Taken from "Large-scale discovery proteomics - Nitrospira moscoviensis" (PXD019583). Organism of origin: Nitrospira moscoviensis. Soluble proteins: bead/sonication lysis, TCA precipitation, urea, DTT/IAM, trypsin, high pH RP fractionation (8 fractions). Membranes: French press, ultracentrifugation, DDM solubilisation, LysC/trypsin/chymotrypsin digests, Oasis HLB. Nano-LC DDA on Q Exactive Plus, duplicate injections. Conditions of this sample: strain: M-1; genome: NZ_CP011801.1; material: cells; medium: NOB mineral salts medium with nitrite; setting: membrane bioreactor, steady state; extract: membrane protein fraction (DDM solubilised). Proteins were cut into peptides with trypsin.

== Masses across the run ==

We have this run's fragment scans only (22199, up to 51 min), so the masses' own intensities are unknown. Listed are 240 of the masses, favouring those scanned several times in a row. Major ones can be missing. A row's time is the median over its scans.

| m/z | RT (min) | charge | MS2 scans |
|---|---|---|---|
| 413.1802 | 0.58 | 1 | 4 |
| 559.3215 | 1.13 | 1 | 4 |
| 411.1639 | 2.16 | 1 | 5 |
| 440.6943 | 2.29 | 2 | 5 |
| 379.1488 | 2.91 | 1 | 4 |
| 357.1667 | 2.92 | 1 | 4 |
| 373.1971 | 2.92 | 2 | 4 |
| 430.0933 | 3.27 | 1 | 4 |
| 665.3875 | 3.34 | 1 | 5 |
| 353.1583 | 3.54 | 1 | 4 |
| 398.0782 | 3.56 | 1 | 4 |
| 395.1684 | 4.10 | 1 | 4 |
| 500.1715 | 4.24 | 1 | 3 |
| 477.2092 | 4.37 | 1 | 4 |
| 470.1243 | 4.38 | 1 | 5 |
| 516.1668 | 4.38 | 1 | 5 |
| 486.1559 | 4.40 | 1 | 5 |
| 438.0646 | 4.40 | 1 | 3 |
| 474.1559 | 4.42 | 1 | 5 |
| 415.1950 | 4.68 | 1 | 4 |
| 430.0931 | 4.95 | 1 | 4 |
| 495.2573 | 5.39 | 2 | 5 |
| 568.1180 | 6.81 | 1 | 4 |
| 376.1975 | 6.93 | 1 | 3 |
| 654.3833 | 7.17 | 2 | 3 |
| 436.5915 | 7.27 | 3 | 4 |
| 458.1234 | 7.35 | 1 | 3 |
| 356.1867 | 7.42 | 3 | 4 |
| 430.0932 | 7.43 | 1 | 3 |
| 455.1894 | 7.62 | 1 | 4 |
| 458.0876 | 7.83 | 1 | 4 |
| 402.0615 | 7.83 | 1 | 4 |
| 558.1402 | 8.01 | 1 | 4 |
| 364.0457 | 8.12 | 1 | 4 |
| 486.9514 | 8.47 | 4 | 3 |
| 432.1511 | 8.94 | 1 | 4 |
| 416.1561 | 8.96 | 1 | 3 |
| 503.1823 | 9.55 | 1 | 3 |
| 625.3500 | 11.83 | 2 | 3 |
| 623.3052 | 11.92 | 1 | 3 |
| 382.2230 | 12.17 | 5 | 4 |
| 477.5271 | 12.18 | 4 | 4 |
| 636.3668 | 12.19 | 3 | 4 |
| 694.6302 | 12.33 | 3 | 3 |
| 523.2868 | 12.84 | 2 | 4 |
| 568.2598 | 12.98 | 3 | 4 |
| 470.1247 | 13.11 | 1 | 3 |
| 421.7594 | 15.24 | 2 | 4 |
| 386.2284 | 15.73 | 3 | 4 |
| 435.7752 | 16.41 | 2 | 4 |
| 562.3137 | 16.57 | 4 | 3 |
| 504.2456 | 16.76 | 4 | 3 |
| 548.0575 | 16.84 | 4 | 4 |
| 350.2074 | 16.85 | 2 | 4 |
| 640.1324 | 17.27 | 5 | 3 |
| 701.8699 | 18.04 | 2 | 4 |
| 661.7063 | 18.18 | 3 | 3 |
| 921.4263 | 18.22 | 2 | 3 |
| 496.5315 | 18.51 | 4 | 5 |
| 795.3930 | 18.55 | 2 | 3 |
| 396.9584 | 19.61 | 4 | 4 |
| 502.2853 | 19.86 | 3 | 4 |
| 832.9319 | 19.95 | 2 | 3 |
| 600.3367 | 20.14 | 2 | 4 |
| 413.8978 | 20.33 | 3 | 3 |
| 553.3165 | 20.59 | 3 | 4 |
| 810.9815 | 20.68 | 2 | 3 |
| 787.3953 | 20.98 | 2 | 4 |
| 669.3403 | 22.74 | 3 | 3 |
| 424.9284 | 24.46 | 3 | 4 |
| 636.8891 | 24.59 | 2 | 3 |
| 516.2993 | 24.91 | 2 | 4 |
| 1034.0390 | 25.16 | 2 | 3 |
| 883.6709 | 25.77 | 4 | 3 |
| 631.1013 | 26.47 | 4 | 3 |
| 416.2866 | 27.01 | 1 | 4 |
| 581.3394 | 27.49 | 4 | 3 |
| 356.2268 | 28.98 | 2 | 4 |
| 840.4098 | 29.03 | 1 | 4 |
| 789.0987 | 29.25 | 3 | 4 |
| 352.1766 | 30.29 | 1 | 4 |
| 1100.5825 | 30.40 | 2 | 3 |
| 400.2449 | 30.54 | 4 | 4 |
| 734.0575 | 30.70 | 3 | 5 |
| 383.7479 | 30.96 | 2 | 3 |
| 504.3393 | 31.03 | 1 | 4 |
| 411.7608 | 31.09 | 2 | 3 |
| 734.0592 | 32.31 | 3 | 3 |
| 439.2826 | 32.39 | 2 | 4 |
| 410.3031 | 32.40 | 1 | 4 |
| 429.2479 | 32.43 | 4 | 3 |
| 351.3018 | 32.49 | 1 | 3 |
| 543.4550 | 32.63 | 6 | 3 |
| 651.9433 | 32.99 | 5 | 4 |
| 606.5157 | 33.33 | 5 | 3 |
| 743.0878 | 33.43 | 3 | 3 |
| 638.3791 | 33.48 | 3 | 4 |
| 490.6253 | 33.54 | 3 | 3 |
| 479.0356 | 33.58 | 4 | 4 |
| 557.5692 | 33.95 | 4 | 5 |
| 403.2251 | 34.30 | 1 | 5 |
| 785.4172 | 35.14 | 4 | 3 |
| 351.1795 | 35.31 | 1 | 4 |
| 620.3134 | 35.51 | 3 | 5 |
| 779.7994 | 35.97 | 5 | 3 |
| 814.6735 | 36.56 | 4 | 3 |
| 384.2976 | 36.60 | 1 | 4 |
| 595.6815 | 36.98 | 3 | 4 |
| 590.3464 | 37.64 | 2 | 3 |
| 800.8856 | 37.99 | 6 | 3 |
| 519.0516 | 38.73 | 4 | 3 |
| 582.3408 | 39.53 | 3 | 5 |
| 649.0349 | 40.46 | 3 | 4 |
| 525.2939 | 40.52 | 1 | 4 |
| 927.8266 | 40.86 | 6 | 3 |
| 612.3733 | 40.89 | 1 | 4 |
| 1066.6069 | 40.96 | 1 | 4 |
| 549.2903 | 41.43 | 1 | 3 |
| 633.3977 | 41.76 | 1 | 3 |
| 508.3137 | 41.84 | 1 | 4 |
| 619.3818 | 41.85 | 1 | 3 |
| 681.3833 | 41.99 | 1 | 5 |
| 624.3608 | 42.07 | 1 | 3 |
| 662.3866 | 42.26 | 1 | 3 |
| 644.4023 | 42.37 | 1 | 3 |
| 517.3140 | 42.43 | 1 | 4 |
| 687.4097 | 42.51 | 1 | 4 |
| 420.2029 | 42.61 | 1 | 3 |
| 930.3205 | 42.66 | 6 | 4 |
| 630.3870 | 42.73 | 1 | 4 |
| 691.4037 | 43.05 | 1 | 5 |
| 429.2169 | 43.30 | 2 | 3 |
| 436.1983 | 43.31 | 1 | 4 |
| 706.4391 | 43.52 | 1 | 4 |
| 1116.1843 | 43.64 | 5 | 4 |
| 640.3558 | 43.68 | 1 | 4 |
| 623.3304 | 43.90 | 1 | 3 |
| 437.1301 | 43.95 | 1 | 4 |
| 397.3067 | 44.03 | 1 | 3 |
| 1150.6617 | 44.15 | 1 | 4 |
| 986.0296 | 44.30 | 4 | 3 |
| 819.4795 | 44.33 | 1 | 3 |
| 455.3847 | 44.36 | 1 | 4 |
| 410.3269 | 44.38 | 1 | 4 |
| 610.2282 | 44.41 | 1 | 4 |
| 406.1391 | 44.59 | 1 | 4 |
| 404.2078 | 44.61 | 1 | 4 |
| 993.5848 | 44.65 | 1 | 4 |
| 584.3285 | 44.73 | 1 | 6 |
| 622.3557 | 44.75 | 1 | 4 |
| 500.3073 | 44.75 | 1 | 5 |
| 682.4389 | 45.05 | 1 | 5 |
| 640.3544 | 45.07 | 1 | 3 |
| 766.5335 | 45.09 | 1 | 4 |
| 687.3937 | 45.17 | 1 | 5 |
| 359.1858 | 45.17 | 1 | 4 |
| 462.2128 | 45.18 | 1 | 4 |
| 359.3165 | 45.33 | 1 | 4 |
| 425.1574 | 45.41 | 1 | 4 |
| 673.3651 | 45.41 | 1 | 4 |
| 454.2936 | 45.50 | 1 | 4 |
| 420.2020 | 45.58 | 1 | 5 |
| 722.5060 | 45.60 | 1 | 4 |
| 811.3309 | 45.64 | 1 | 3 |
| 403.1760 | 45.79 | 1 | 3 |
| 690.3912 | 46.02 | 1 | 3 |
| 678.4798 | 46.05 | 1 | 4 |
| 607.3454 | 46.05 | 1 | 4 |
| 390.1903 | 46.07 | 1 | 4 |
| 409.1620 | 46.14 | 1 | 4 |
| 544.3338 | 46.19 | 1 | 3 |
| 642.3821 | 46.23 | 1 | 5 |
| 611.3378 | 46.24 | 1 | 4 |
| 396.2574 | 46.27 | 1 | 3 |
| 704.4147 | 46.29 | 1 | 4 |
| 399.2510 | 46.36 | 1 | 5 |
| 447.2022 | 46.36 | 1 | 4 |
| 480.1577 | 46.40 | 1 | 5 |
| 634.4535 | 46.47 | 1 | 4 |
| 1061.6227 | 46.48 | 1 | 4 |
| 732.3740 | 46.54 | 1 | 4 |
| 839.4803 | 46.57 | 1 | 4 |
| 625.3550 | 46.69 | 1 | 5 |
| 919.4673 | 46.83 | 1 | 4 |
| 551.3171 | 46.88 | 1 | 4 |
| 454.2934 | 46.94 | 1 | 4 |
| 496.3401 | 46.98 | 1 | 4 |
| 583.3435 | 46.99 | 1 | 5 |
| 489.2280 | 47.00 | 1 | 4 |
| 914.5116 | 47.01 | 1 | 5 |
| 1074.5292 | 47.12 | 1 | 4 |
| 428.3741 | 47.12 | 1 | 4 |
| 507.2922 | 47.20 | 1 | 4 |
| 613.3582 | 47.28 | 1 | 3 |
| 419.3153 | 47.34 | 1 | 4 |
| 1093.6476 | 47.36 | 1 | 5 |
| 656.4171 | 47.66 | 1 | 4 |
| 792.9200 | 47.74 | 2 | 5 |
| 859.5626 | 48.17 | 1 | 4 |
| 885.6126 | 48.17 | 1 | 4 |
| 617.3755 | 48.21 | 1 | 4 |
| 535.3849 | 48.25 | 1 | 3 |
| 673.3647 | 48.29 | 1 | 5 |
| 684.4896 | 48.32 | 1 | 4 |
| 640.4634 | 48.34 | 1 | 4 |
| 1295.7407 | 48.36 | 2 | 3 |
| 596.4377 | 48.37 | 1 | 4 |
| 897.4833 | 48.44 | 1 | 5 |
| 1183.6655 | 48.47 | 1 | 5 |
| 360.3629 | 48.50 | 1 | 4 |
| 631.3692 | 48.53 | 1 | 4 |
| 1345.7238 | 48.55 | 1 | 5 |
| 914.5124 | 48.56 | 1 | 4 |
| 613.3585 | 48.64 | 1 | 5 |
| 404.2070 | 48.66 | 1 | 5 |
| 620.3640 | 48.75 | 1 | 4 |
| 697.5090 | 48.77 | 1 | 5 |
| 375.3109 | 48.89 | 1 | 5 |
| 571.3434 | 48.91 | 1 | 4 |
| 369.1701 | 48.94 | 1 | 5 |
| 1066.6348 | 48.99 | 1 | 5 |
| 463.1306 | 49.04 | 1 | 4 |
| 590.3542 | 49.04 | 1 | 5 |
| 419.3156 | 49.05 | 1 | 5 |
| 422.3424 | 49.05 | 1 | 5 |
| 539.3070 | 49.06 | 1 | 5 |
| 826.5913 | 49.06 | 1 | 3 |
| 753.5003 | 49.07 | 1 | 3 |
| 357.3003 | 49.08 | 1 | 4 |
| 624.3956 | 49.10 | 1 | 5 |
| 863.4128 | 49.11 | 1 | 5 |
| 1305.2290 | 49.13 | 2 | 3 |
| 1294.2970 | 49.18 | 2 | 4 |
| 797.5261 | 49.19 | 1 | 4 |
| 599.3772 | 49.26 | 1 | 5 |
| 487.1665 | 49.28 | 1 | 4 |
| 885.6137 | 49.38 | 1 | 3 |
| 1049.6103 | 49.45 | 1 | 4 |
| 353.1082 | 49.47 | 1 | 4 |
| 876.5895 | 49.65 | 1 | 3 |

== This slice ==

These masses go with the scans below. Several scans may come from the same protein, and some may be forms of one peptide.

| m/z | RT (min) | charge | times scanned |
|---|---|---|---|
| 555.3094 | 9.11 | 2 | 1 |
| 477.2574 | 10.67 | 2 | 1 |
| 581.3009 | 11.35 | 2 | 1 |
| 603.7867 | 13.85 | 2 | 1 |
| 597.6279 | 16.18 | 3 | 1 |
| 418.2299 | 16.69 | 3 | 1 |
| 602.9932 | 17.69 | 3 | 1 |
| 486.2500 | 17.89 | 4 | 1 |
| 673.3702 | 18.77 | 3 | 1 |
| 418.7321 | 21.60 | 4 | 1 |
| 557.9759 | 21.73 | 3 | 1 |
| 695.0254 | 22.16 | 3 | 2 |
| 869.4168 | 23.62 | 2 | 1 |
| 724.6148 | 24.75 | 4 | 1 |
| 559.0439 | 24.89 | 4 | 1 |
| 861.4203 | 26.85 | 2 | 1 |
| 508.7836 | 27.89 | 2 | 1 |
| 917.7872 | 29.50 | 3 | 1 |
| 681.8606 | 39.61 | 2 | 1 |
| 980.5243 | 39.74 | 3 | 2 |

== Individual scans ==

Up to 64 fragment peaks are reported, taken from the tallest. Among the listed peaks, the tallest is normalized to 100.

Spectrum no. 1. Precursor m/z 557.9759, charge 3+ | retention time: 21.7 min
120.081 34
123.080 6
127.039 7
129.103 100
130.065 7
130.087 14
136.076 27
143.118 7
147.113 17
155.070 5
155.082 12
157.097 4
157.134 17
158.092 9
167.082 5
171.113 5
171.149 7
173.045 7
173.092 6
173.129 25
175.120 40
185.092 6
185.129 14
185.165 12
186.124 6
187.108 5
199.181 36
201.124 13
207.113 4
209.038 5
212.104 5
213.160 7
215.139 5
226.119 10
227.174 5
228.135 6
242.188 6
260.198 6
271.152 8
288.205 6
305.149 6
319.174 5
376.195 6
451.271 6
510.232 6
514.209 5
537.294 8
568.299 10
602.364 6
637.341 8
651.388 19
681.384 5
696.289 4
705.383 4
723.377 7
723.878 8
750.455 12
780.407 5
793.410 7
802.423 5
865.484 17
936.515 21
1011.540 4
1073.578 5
Putative IDs:
1. LLKDEHADVSLYLR 0.99
Ions assigned: 136.076 (immonium Y); 158.092 (y1-NH3); 175.120 (y1); 199.181 (a2); 227.174 (b2); 288.205 (y2); 451.271 (y3); 510.232 (KDEH internal); 537.294 (y9²⁺); 651.388 (y5); 723.377 (y12²⁺); 723.878 (y12²⁺+i); 750.455 (y6); 865.484 (y7); 936.515 (y8); 1073.578 (y9)

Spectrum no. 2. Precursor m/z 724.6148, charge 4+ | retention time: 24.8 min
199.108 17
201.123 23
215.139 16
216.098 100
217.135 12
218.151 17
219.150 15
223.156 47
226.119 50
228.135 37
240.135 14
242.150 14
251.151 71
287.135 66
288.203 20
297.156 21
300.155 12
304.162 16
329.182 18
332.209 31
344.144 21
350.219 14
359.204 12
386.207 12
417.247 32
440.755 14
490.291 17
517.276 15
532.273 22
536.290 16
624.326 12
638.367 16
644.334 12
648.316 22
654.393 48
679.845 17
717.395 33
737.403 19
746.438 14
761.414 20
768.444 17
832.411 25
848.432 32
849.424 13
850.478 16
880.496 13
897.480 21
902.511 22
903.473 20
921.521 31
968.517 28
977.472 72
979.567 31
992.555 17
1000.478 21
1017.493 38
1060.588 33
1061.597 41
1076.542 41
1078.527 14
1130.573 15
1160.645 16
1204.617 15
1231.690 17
Putative IDs:
1. HLVFSSTADGKSQIYMINADGKDLER 0.90
Ions assigned: 223.156 (a2); 251.151 (b2); 287.135 (y2-NH3); 304.162 (y2); 329.182 (SQI internal); 332.209 (b3-H2O); 350.219 (b3); 359.204 (y6²⁺); 417.247 (y3); 532.273 (y4); 679.845 (b13²⁺); 717.395 (y6); 832.411 (y7); 849.424 (y23³⁺); 1000.478 (y9-NH3); 1017.493 (y9); 1130.573 (y10)

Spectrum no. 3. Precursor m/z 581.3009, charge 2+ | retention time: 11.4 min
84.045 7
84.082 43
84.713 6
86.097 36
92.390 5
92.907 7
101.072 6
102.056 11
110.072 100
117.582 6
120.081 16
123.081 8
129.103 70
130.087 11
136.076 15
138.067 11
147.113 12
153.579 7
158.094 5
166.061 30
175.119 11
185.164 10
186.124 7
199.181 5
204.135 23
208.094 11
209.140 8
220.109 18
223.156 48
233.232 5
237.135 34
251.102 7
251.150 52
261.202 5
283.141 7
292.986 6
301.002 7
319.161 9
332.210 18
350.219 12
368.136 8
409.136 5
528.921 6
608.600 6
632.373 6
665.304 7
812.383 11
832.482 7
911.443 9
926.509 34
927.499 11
Putative IDs:
1. HLVFSSTADGK 0.99
Ions assigned: 84.082 (immonium K-NH3); 86.097 (immonium L/I); 110.072 (immonium H); 120.081 (immonium F); 129.103 (y1-H2O); 130.087 (y1-NH3); 147.113 (y1); 186.124 (y2-H2O); 204.135 (y2); 223.156 (a2); 251.150 (b2); 319.161 (y3); 332.210 (b3-H2O); 350.219 (b3); 665.304 (y7); 812.383 (y8); 911.443 (y9)

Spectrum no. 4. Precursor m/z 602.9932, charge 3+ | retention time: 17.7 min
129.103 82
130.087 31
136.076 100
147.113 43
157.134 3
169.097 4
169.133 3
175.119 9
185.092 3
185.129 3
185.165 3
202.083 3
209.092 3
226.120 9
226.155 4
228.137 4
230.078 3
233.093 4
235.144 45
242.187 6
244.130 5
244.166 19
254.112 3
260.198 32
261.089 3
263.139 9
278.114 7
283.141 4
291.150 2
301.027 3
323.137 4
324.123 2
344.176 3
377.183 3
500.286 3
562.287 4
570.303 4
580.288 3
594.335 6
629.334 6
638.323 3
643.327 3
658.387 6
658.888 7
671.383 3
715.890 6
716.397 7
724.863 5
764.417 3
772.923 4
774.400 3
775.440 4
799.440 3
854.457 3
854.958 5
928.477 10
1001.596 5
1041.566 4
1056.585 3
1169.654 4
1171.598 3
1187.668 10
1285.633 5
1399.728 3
Putative IDs:
1. VYNDKGELLRETEIK 0.99
Ions assigned: 129.103 (y1-H2O); 130.087 (y1-NH3); 136.076 (immonium Y); 147.113 (y1); 202.083 (ND-CO internal); 230.078 (ND internal); 235.144 (a2); 242.187 (y2-H2O); 244.130 (DK internal); 260.198 (y2); 263.139 (b2); 278.114 (YN internal); 377.183 (b3); 500.286 (LRET internal); 594.335 (y10²⁺); 658.387 (y11²⁺); 658.888 (y11²⁺+i); 715.890 (y12²⁺); 716.397 (y12²⁺+i); 764.417 (y13-NH3²⁺); 772.923 (y13²⁺); 774.400 (b13²⁺); 775.440 (y6); 854.457 (y14²⁺); 854.958 (y14²⁺+i); 1001.596 (y8); 1169.654 (y10-H2O); 1171.598 (b10-NH3); 1187.668 (y10)

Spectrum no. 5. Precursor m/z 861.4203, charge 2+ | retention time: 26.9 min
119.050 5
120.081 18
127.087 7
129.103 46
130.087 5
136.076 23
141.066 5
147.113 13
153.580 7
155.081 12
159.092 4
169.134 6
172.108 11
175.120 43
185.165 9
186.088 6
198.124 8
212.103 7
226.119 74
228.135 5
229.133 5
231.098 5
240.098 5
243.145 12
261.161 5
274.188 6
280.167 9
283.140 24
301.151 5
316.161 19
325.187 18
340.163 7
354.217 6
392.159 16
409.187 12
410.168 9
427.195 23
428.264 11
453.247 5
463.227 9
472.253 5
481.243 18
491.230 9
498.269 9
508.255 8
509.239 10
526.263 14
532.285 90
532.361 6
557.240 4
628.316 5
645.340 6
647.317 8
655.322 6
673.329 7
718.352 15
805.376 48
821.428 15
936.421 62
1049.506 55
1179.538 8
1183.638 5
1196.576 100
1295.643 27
Putative IDs:
1. SGGPQVFLMSADGSNVR 0.99
Ions assigned: 120.081 (immonium F); 127.087 (GP-CO internal); 155.081 (GP internal); 175.120 (y1); 198.124 (PQ-CO internal); 212.103 (GGP internal); 226.119 (PQ internal); 228.135 (QV internal); 261.161 (FL internal); 274.188 (y2); 283.140 (GPQ internal); 301.151 (SNV internal); 325.187 (PQV internal); 340.163 (GGPQ internal); 409.187 (b5-H2O); 410.168 (b5-NH3); 427.195 (b5); 472.253 (PQVF internal); 498.269 (a6); 508.255 (b6-H2O); 509.239 (b6-NH3); 526.263 (b6); 532.285 (y5); 645.340 (a7); 647.317 (y6); 655.322 (b7-H2O); 673.329 (b7); 718.352 (y7); 805.376 (y8); 936.421 (y9); 1049.506 (y10); 1196.576 (y11); 1295.643 (y12)

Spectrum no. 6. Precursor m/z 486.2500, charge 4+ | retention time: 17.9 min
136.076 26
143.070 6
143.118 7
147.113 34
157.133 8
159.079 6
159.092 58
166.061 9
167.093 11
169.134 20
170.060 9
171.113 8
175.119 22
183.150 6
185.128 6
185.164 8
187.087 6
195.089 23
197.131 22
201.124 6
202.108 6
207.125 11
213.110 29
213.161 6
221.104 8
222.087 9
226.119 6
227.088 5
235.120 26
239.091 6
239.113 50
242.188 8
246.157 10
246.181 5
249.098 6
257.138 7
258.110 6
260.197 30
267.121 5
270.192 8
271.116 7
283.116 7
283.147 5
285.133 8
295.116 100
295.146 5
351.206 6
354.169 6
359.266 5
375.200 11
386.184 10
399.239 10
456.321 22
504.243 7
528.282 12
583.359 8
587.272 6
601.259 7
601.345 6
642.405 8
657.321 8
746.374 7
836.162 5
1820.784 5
Putative IDs:
1. THFNSDQHPHVWPVLK 0.99
Ions assigned: 147.113 (y1); 159.092 (immonium W); 221.104 (b2-H2O); 239.113 (b2); 242.188 (y2-H2O); 260.197 (y2); 359.266 (y3); 386.184 (b3); 456.321 (y4); 601.259 (b10²⁺); 642.405 (y5)

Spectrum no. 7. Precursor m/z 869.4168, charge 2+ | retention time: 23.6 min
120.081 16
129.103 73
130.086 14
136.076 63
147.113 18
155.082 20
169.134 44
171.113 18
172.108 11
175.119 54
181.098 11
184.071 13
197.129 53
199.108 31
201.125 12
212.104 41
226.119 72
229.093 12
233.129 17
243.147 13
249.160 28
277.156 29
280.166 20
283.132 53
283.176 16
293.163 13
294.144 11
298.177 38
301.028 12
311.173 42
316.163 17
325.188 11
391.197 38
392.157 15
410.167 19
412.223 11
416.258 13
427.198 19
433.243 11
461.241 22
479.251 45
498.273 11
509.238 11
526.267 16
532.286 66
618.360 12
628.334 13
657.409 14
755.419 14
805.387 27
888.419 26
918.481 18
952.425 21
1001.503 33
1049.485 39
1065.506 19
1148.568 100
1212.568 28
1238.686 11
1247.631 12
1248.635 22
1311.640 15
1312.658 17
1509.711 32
Compared with scan 5, the neutral mass is about 15.99 Da heavier. Shared peaks include scan 5's b5, b6, y1, y5 and y8. Shifted by that mass: scan 5's y9 to 952.425, y10 to 1065.506, y11 to 1212.568, y12 to 1311.640.
Putative IDs:
1. SGGPQVFLM[+15.9949]SADGSNVR 0.90
Ions assigned: 120.081 (immonium F); 175.119 (y1); 184.071 (b3-H2O); 410.167 (b5-NH3); 427.198 (b5); 498.273 (a6); 509.238 (b6-NH3); 526.267 (b6); 532.286 (y5); 805.387 (y8); 888.419 (y9-CH4SO); 952.425 (y9); 1001.503 (y10-CH4SO); 1065.506 (y10); 1212.568 (y11); 1311.640 (y12)

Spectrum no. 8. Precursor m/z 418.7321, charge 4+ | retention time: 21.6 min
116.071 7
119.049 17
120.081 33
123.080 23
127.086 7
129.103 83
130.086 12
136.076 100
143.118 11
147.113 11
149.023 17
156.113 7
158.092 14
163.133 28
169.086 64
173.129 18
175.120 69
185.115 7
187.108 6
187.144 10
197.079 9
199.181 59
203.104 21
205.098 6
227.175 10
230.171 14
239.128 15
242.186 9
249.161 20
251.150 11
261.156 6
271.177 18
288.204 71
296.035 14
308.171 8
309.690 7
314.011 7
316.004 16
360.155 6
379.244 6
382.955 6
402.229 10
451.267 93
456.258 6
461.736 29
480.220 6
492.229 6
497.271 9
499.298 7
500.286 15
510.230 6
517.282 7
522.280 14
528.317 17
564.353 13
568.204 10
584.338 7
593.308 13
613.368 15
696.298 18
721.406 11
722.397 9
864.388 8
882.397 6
The same neutral mass as scan 1, at another charge and at about the same time. Recurring here: scan 1's b2, y1, y2 and y3.
Putative IDs:
1. LLKDEHADVSLYLR 0.90
Ions assigned: 136.076 (immonium Y); 158.092 (y1-NH3); 175.120 (y1); 187.108 (VS internal); 199.181 (a2); 227.175 (b2); 242.186 (LK internal); 271.177 (y2-NH3); 288.204 (y2); 451.267 (y3); 461.736 (b8²⁺); 510.230 (KDEH internal); 564.353 (y4)

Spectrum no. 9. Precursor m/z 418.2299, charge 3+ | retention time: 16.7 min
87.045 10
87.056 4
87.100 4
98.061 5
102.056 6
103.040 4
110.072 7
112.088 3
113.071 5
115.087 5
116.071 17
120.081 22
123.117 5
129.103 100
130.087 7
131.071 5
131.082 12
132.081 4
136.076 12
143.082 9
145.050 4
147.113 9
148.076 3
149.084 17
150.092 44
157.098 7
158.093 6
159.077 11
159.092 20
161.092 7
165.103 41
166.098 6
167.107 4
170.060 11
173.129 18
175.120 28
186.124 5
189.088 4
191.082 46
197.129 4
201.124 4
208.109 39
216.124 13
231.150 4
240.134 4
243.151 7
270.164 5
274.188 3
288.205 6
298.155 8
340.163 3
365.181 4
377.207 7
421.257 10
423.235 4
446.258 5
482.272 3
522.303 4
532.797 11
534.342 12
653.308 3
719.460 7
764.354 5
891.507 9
Putative IDs:
1. STTGRLDVFTR 0.90
Ions assigned: 112.088 (immonium R-NH3); 120.081 (immonium F); 158.093 (y1-NH3); 161.092 (a2); 175.120 (y1); 189.088 (b2); 423.235 (y3); 482.272 (y8²⁺); 522.303 (y4); 532.797 (y9²⁺)
Looks chimeric with: TGSIGDGKIFVR, charge 3, m/z 417.24; its peaks: 159.077 (b2); 274.188 (y2); 421.257 (y3); 534.342 (y4); 719.460 (y6); 891.507 (y8)

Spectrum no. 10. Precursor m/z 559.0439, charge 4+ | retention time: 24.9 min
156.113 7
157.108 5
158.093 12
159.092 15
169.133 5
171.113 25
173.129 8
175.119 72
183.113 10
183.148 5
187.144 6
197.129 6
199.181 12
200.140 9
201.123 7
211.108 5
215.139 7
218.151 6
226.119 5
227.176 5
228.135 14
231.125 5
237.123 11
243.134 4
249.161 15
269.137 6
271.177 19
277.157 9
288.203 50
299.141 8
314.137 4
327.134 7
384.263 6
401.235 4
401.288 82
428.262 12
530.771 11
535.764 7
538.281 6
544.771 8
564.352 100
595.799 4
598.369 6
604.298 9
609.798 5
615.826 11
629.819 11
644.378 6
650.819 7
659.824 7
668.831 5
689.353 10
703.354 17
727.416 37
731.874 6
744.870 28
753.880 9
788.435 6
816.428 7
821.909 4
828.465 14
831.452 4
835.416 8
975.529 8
Putative IDs:
1. GIEDDKHRHGLFTYYLLR 0.99
Ions assigned: 157.108 (y1-H2O); 158.093 (y1-NH3); 171.113 (b2); 175.119 (y1); 199.181 (LL-CO internal); 215.139 (IE-CO internal); 227.176 (LL internal); 243.134 (IE internal); 249.161 (YL-CO internal); 271.177 (y2-NH3); 277.157 (YL internal); 288.203 (y2); 299.141 (YY-CO internal); 327.134 (YY internal); 384.263 (y3-NH3); 401.288 (y3); 535.764 (b9-H2O²⁺); 544.771 (b9²⁺); 564.352 (y4); 629.819 (b11²⁺); 703.354 (b12²⁺); 727.416 (y5); 744.870 (b13-H2O²⁺); 753.880 (b13²⁺); 788.435 (y12²⁺); 828.465 (y6); 835.416 (b14²⁺); 975.529 (y7)

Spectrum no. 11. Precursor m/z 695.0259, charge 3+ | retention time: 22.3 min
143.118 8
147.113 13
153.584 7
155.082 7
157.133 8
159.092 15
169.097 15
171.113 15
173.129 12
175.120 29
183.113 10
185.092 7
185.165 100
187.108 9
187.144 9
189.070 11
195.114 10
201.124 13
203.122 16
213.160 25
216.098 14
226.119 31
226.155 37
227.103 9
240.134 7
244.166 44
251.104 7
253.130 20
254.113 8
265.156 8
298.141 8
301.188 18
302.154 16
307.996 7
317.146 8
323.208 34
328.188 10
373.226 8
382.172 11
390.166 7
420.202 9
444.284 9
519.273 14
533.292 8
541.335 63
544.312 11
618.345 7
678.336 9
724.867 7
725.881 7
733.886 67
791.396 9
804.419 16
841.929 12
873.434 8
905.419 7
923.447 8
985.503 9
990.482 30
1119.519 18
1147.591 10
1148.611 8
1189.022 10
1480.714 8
Putative IDs:
1. LGMVTDPAGPERLSDATAGPK 0.99
Ions assigned: 143.118 (a2); 147.113 (y1); 171.113 (b2); 226.119 (PAG internal); 226.155 (y2-H2O); 244.166 (y2); 301.188 (y3); 302.154 (b3); 544.312 (y6); 733.886 (y15²⁺); 791.396 (y16²⁺); 841.929 (y17²⁺); 985.503 (y20²⁺)

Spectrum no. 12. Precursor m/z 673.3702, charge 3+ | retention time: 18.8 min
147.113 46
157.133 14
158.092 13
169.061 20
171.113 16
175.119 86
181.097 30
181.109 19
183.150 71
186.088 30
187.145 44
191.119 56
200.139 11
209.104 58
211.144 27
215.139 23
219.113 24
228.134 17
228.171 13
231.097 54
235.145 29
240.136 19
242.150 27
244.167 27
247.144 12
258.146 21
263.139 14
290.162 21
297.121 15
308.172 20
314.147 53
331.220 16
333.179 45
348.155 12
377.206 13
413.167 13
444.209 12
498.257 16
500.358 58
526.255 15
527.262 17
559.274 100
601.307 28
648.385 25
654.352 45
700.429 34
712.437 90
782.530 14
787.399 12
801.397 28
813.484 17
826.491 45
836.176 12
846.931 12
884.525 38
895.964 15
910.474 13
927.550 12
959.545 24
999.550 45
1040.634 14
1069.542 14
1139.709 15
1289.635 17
Putative IDs:
1. KVVYEGGGTKDATPDLLVR 0.90
Ions assigned: 158.092 (y1-NH3); 175.119 (y1); 211.144 (b2-NH3); 228.171 (b2); 500.358 (y4); 712.437 (y6); 813.484 (y7); 884.525 (y8); 895.964 (y17²⁺); 999.550 (y9); 1289.635 (b13-NH3)

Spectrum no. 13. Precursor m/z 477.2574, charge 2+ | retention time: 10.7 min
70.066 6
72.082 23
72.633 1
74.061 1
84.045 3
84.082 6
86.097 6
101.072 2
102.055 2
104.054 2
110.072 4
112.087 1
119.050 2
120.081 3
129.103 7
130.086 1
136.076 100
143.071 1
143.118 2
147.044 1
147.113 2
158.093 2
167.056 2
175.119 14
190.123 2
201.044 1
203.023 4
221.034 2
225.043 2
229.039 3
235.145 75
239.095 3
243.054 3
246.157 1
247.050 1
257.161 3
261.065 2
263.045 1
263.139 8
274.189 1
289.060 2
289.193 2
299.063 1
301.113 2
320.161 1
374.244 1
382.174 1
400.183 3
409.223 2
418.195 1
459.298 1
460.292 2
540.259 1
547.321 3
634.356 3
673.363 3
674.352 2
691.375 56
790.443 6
Putative IDs:
1. YVGSSSVVR 0.99
Ions assigned: 72.082 (immonium V); 112.087 (immonium R-NH3); 136.076 (immonium Y); 158.093 (y1-NH3); 175.119 (y1); 235.145 (a2); 257.161 (y2-NH3); 263.139 (b2); 274.189 (y2); 320.161 (b3); 460.292 (y4); 547.321 (y5); 634.356 (y6); 673.363 (y7-H2O); 674.352 (y7-NH3); 691.375 (y7); 790.443 (y8)

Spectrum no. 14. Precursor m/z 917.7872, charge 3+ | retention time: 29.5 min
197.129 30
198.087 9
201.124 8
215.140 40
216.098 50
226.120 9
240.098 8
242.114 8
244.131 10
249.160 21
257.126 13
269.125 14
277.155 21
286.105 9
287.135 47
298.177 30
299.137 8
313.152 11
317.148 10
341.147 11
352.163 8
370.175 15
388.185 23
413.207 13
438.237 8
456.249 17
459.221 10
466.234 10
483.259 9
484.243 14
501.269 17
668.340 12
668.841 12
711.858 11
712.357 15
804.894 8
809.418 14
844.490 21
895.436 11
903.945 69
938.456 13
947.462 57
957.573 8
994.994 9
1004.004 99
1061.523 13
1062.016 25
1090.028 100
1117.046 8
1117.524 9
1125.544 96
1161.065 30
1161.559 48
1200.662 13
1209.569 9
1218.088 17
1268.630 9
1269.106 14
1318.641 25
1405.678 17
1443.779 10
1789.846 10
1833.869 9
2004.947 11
Putative IDs:
1. LTTNAAGDLSPTWSPSGRELAFTSDR isolated at M+1 0.99
Ions assigned: 197.129 (b2-H2O); 198.087 (TN-H2O internal); 201.124 (LS internal); 215.140 (b2); 216.098 (TN internal); 242.114 (PSG internal); 257.126 (NAA internal); 269.125 (TNA-H2O internal); 287.135 (TNA internal); 298.177 (b3-H2O); 299.137 (TTN-H2O internal); 313.152 (y5²⁺); 317.148 (TTN internal); 388.185 (TTNA internal); 413.207 (b4-NH3); 483.259 (b5-H2O); 484.243 (b5-NH3); 501.269 (b5); 668.340 (y12²⁺); 668.841 (y12²⁺+i); 711.858 (y13²⁺); 712.357 (y13²⁺+i); 804.894 (y14²⁺); 809.418 (y7); 895.436 (y16-NH3²⁺); 903.945 (y16²⁺); 938.456 (y8); 947.462 (y17²⁺); 994.994 (y18-H2O²⁺); 1004.004 (y18²⁺); 1061.523 (y19²⁺); 1062.016 (y19²⁺+i); 1090.028 (y20²⁺); 1125.544 (y21²⁺); 1161.065 (y22²⁺); 1161.559 (y22²⁺+i); 1209.569 (y23-NH3²⁺); 1218.088 (y23²⁺); 1318.641 (y12-NH3); 1405.678 (y13-NH3); 1789.846 (y16-NH3)

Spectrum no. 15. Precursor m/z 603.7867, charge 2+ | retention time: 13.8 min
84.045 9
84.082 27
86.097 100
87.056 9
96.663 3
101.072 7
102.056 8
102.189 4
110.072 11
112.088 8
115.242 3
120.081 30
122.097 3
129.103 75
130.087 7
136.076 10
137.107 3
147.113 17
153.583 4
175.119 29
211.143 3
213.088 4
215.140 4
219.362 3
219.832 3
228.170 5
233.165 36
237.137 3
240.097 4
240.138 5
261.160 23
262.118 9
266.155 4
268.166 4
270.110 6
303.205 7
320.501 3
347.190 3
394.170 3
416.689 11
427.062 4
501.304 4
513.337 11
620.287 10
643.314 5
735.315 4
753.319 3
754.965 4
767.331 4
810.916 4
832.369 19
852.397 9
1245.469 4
Putative IDs:
1. IFNPDGSEAEK 0.99
Ions assigned: 84.045 (immonium E-H2O); 84.082 (immonium K-NH3); 86.097 (immonium L/I); 87.056 (immonium N); 102.056 (immonium E); 120.081 (immonium F); 129.103 (y1-H2O); 130.087 (y1-NH3); 147.113 (y1); 213.088 (PD internal); 233.165 (a2); 261.160 (b2); 262.118 (FN internal); 270.110 (PDG internal); 347.190 (y3); 416.689 (y8²⁺); 620.287 (y6); 735.315 (y7); 832.369 (y8)

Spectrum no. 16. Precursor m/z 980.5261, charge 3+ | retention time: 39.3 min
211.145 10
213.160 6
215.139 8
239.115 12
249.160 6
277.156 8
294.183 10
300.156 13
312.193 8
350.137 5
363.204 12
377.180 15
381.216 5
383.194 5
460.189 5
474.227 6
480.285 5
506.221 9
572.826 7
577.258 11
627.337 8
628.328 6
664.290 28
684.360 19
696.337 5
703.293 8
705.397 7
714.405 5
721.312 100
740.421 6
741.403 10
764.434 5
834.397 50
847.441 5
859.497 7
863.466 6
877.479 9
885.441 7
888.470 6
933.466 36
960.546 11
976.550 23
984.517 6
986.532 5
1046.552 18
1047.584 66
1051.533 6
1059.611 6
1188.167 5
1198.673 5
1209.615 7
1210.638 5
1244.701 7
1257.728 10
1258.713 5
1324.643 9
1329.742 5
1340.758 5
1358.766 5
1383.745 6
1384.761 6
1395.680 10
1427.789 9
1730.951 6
Putative IDs:
1. ALDVEVLHVAPLTSVADYLVLGSAESDR 0.90
Ions assigned: 211.145 (PL internal); 213.160 (VL internal); 215.139 (LT internal); 249.160 (YL-CO internal); 277.156 (YL internal); 294.183 (PLT-H2O internal); 300.156 (b3); 312.193 (PLT internal); 350.137 (ADY internal); 377.180 (y3); 381.216 (b4-H2O); 506.221 (y4); 572.826 (b11²⁺); 577.258 (y5); 627.337 (b6); 664.290 (y6); 714.405 (b14-H2O²⁺); 721.312 (y7); 740.421 (b7); 834.397 (y8); 877.479 (b8); 933.466 (y9); 976.550 (b9); 1046.552 (y10); 1047.584 (b10); 1209.615 (y11); 1257.728 (b12); 1324.643 (y12); 1340.758 (b13-H2O); 1358.766 (b13); 1395.680 (y13); 1427.789 (b14-H2O); 1730.951 (b17)

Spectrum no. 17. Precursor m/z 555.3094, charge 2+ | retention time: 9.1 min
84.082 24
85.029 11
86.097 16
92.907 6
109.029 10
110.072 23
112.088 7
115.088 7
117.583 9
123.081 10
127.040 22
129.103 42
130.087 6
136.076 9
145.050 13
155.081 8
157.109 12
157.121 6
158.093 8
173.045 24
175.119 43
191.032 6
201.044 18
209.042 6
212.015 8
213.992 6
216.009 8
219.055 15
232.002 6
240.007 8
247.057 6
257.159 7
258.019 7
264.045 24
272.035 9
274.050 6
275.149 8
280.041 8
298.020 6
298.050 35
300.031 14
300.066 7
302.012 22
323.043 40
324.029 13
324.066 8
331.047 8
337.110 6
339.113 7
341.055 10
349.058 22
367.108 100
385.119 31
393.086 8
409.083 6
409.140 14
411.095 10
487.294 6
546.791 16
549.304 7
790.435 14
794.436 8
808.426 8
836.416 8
Putative IDs:
1. RYVGSSSVVR 0.90
Ions assigned: 112.088 (immonium R-NH3); 136.076 (immonium Y); 157.109 (y1-H2O); 158.093 (y1-NH3); 175.119 (y1); 257.159 (y2-NH3); 546.791 (precursor-NH3²⁺); 790.435 (y8); 808.426 (a8); 836.416 (b8)

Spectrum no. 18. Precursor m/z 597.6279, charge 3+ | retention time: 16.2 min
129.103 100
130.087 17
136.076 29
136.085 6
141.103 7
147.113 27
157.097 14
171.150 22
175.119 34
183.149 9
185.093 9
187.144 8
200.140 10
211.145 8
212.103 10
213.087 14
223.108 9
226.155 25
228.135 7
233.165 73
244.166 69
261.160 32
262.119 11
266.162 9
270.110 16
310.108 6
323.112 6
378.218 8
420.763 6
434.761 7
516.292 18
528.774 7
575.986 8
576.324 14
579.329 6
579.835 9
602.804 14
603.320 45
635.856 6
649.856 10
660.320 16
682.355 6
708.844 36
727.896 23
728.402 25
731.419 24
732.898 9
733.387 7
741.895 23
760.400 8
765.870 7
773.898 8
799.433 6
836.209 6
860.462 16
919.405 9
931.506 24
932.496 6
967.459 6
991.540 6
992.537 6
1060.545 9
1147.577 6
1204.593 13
Relative to scan 15, the neutral mass is about 584.30 Da heavier. Shared peaks include that scan's b2. Moved by the same mass, divided by the ion's charge: that scan's y1 to 731.419 (y7 here), y3 to 931.506 (y9 here), y6 to 1204.593 (y12 here), y8²⁺ to 708.844 (y14²⁺ here).
Putative IDs:
1. IFNPDGSEAEKSGNGLR 0.99
Ions assigned: 175.119 (y1); 233.165 (a2); 261.160 (b2); 270.110 (PDG internal); 516.292 (y5); 602.804 (y12²⁺); 603.320 (y6); 660.320 (y13²⁺); 708.844 (y14²⁺); 731.419 (y7); 765.870 (y15²⁺); 860.462 (y8); 931.506 (y9); 1060.545 (y10); 1147.577 (y11); 1204.593 (y12)

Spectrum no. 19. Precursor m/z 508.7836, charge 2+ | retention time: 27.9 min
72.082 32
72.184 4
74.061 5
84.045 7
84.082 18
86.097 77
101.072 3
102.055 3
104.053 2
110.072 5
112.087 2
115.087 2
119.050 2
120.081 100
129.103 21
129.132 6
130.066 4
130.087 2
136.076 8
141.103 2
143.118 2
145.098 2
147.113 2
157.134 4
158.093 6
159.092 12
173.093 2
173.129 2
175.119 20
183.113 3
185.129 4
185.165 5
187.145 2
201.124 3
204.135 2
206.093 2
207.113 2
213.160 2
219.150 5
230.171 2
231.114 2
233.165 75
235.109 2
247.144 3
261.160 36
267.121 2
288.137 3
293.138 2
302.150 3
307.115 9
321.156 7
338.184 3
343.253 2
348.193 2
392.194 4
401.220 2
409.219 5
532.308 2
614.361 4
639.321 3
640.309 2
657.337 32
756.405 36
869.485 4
Putative IDs:
1. FLVFTAYR 0.99
Ions assigned: 72.082 (immonium V); 74.061 (immonium T); 86.097 (immonium L/I); 112.087 (immonium R-NH3); 120.081 (immonium F); 136.076 (immonium Y); 145.098 (TA-CO internal); 158.093 (y1-NH3); 173.093 (TA internal); 175.119 (y1); 185.165 (LV-CO internal); 207.113 (AY-CO internal); 213.160 (LV internal); 219.150 (VF-CO internal); 233.165 (a2); 235.109 (AY internal); 247.144 (VF internal); 261.160 (b2); 321.156 (y2-NH3); 338.184 (y2); 348.193 (VFT internal); 392.194 (y3-NH3); 409.219 (y3); 639.321 (y5-H2O); 640.309 (y5-NH3); 657.337 (y5); 756.405 (y6); 869.485 (y7)

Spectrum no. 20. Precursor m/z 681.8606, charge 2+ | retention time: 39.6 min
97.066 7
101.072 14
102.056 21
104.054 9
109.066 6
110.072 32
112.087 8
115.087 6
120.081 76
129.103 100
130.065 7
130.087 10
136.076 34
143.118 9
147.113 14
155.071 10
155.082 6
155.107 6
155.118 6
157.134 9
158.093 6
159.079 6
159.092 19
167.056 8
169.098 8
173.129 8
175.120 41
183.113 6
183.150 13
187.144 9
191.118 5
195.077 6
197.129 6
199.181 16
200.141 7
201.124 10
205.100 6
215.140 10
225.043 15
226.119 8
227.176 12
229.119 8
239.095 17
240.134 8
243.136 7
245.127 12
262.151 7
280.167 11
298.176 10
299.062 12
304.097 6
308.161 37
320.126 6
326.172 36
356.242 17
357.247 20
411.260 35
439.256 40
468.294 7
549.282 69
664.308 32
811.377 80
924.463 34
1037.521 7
Putative IDs:
1. [-17.0265]-QTILLFDGMVSR 0.99
Ions assigned: 101.072 (immonium Q); 104.054 (immonium M); 112.087 (immonium R-NH3); 120.081 (immonium F); 158.093 (y1-NH3); 175.120 (y1); 187.144 (TI-CO internal); 195.077 (b2-H2O); 197.129 (TI-H2O internal); 199.181 (IL-CO internal); 215.140 (TI internal); 227.176 (IL internal); 245.127 (y2-NH3); 262.151 (y2); 298.176 (a3); 304.097 (DGM internal); 308.161 (b3-H2O); 320.126 (FDG internal); 326.172 (b3); 411.260 (a4); 439.256 (b4); 549.282 (y5); 664.308 (y6); 811.377 (y7); 924.463 (y8)

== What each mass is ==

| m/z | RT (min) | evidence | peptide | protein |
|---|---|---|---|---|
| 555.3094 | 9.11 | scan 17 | RYVGSSSVVR | tolB |
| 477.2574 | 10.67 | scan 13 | YVGSSSVVR | tolB |
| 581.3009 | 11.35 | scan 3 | HLVFSSTADGK | tolB |
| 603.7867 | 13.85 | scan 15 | IFNPDGSEAEK | dapF |
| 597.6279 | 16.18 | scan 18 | IFNPDGSEAEKSGNGLR | dapF |
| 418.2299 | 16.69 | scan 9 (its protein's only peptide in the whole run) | STTGRLDVFTR | Putative 2-deoxycytidine 5-triphosphate deaminase (A0A0K2GHY9) (rests on one peptide) |
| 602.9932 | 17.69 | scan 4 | VYNDKGELLRETEIK | Peptidase C14 caspase domain-containing protein (A0A0K2GGK9) |
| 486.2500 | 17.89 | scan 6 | THFNSDQHPHVWPVLK | Peptidase C14 caspase domain-containing protein (A0A0K2GGK9) |
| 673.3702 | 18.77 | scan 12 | KVVYEGGGTKDATPDLLVR | Peptidase C14 caspase domain-containing protein (A0A0K2GGK9) |
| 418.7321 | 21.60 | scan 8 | LLKDEHADVSLYLR | exbD |
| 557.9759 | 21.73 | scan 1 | LLKDEHADVSLYLR | exbD |
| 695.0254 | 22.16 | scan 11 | LGMVTDPAGPERLSDATAGPK | exbD |
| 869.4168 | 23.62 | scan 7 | SGGPQVFLM[+15.9949]SADGSNVR | tolB |
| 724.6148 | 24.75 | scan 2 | HLVFSSTADGKSQIYMINADGKDLER | tolB |
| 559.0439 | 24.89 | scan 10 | GIEDDKHRHGLFTYYLLR | Peptidase C14 caspase domain-containing protein (A0A0K2GGK9) |
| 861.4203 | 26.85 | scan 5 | SGGPQVFLMSADGSNVR | tolB |
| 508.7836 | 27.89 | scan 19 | FLVFTAYR | tolB |
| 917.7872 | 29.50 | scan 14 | LTTNAAGDLSPTWSPSGRELAFTSDR isolated at M+1 | tolB |
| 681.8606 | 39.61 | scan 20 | [-17.0265]-QTILLFDGMVSR | Peptidase C14 caspase domain-containing protein (A0A0K2GGK9) |
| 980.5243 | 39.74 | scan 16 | ALDVEVLHVAPLTSVADYLVLGSAESDR | rsfS |

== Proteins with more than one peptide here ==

- Scans 1, 8 and 11: 2 peptides of Biopolymer transport protein ExbD (exbD, A0A0K2GGM3). These scans cover residues 87-100 and 125-145 of its 147 residues.
- Scans 2, 3, 5, 7, 13, 14, 17 and 19: 7 peptides of Protein TolB (tolB, A0A0K2GGW8). These scans cover residues 145-154, 222-229, 293-335 and 400-425 of its 442 residues.
- Scans 4, 6, 10, 12 and 20: 5 peptides of Peptidase C14 caspase domain-containing protein (NITMOv2_3684, A0A0K2GGK9). These scans cover residues 95-113, 144-158, 500-511, 543-560 and 593-608 of its 630 residues.
- Scans 15 and 18: 2 peptides of Diaminopimelate epimerase (dapF, A0A0K2G7Y1). These scans cover residues 62-78 of its 289 residues.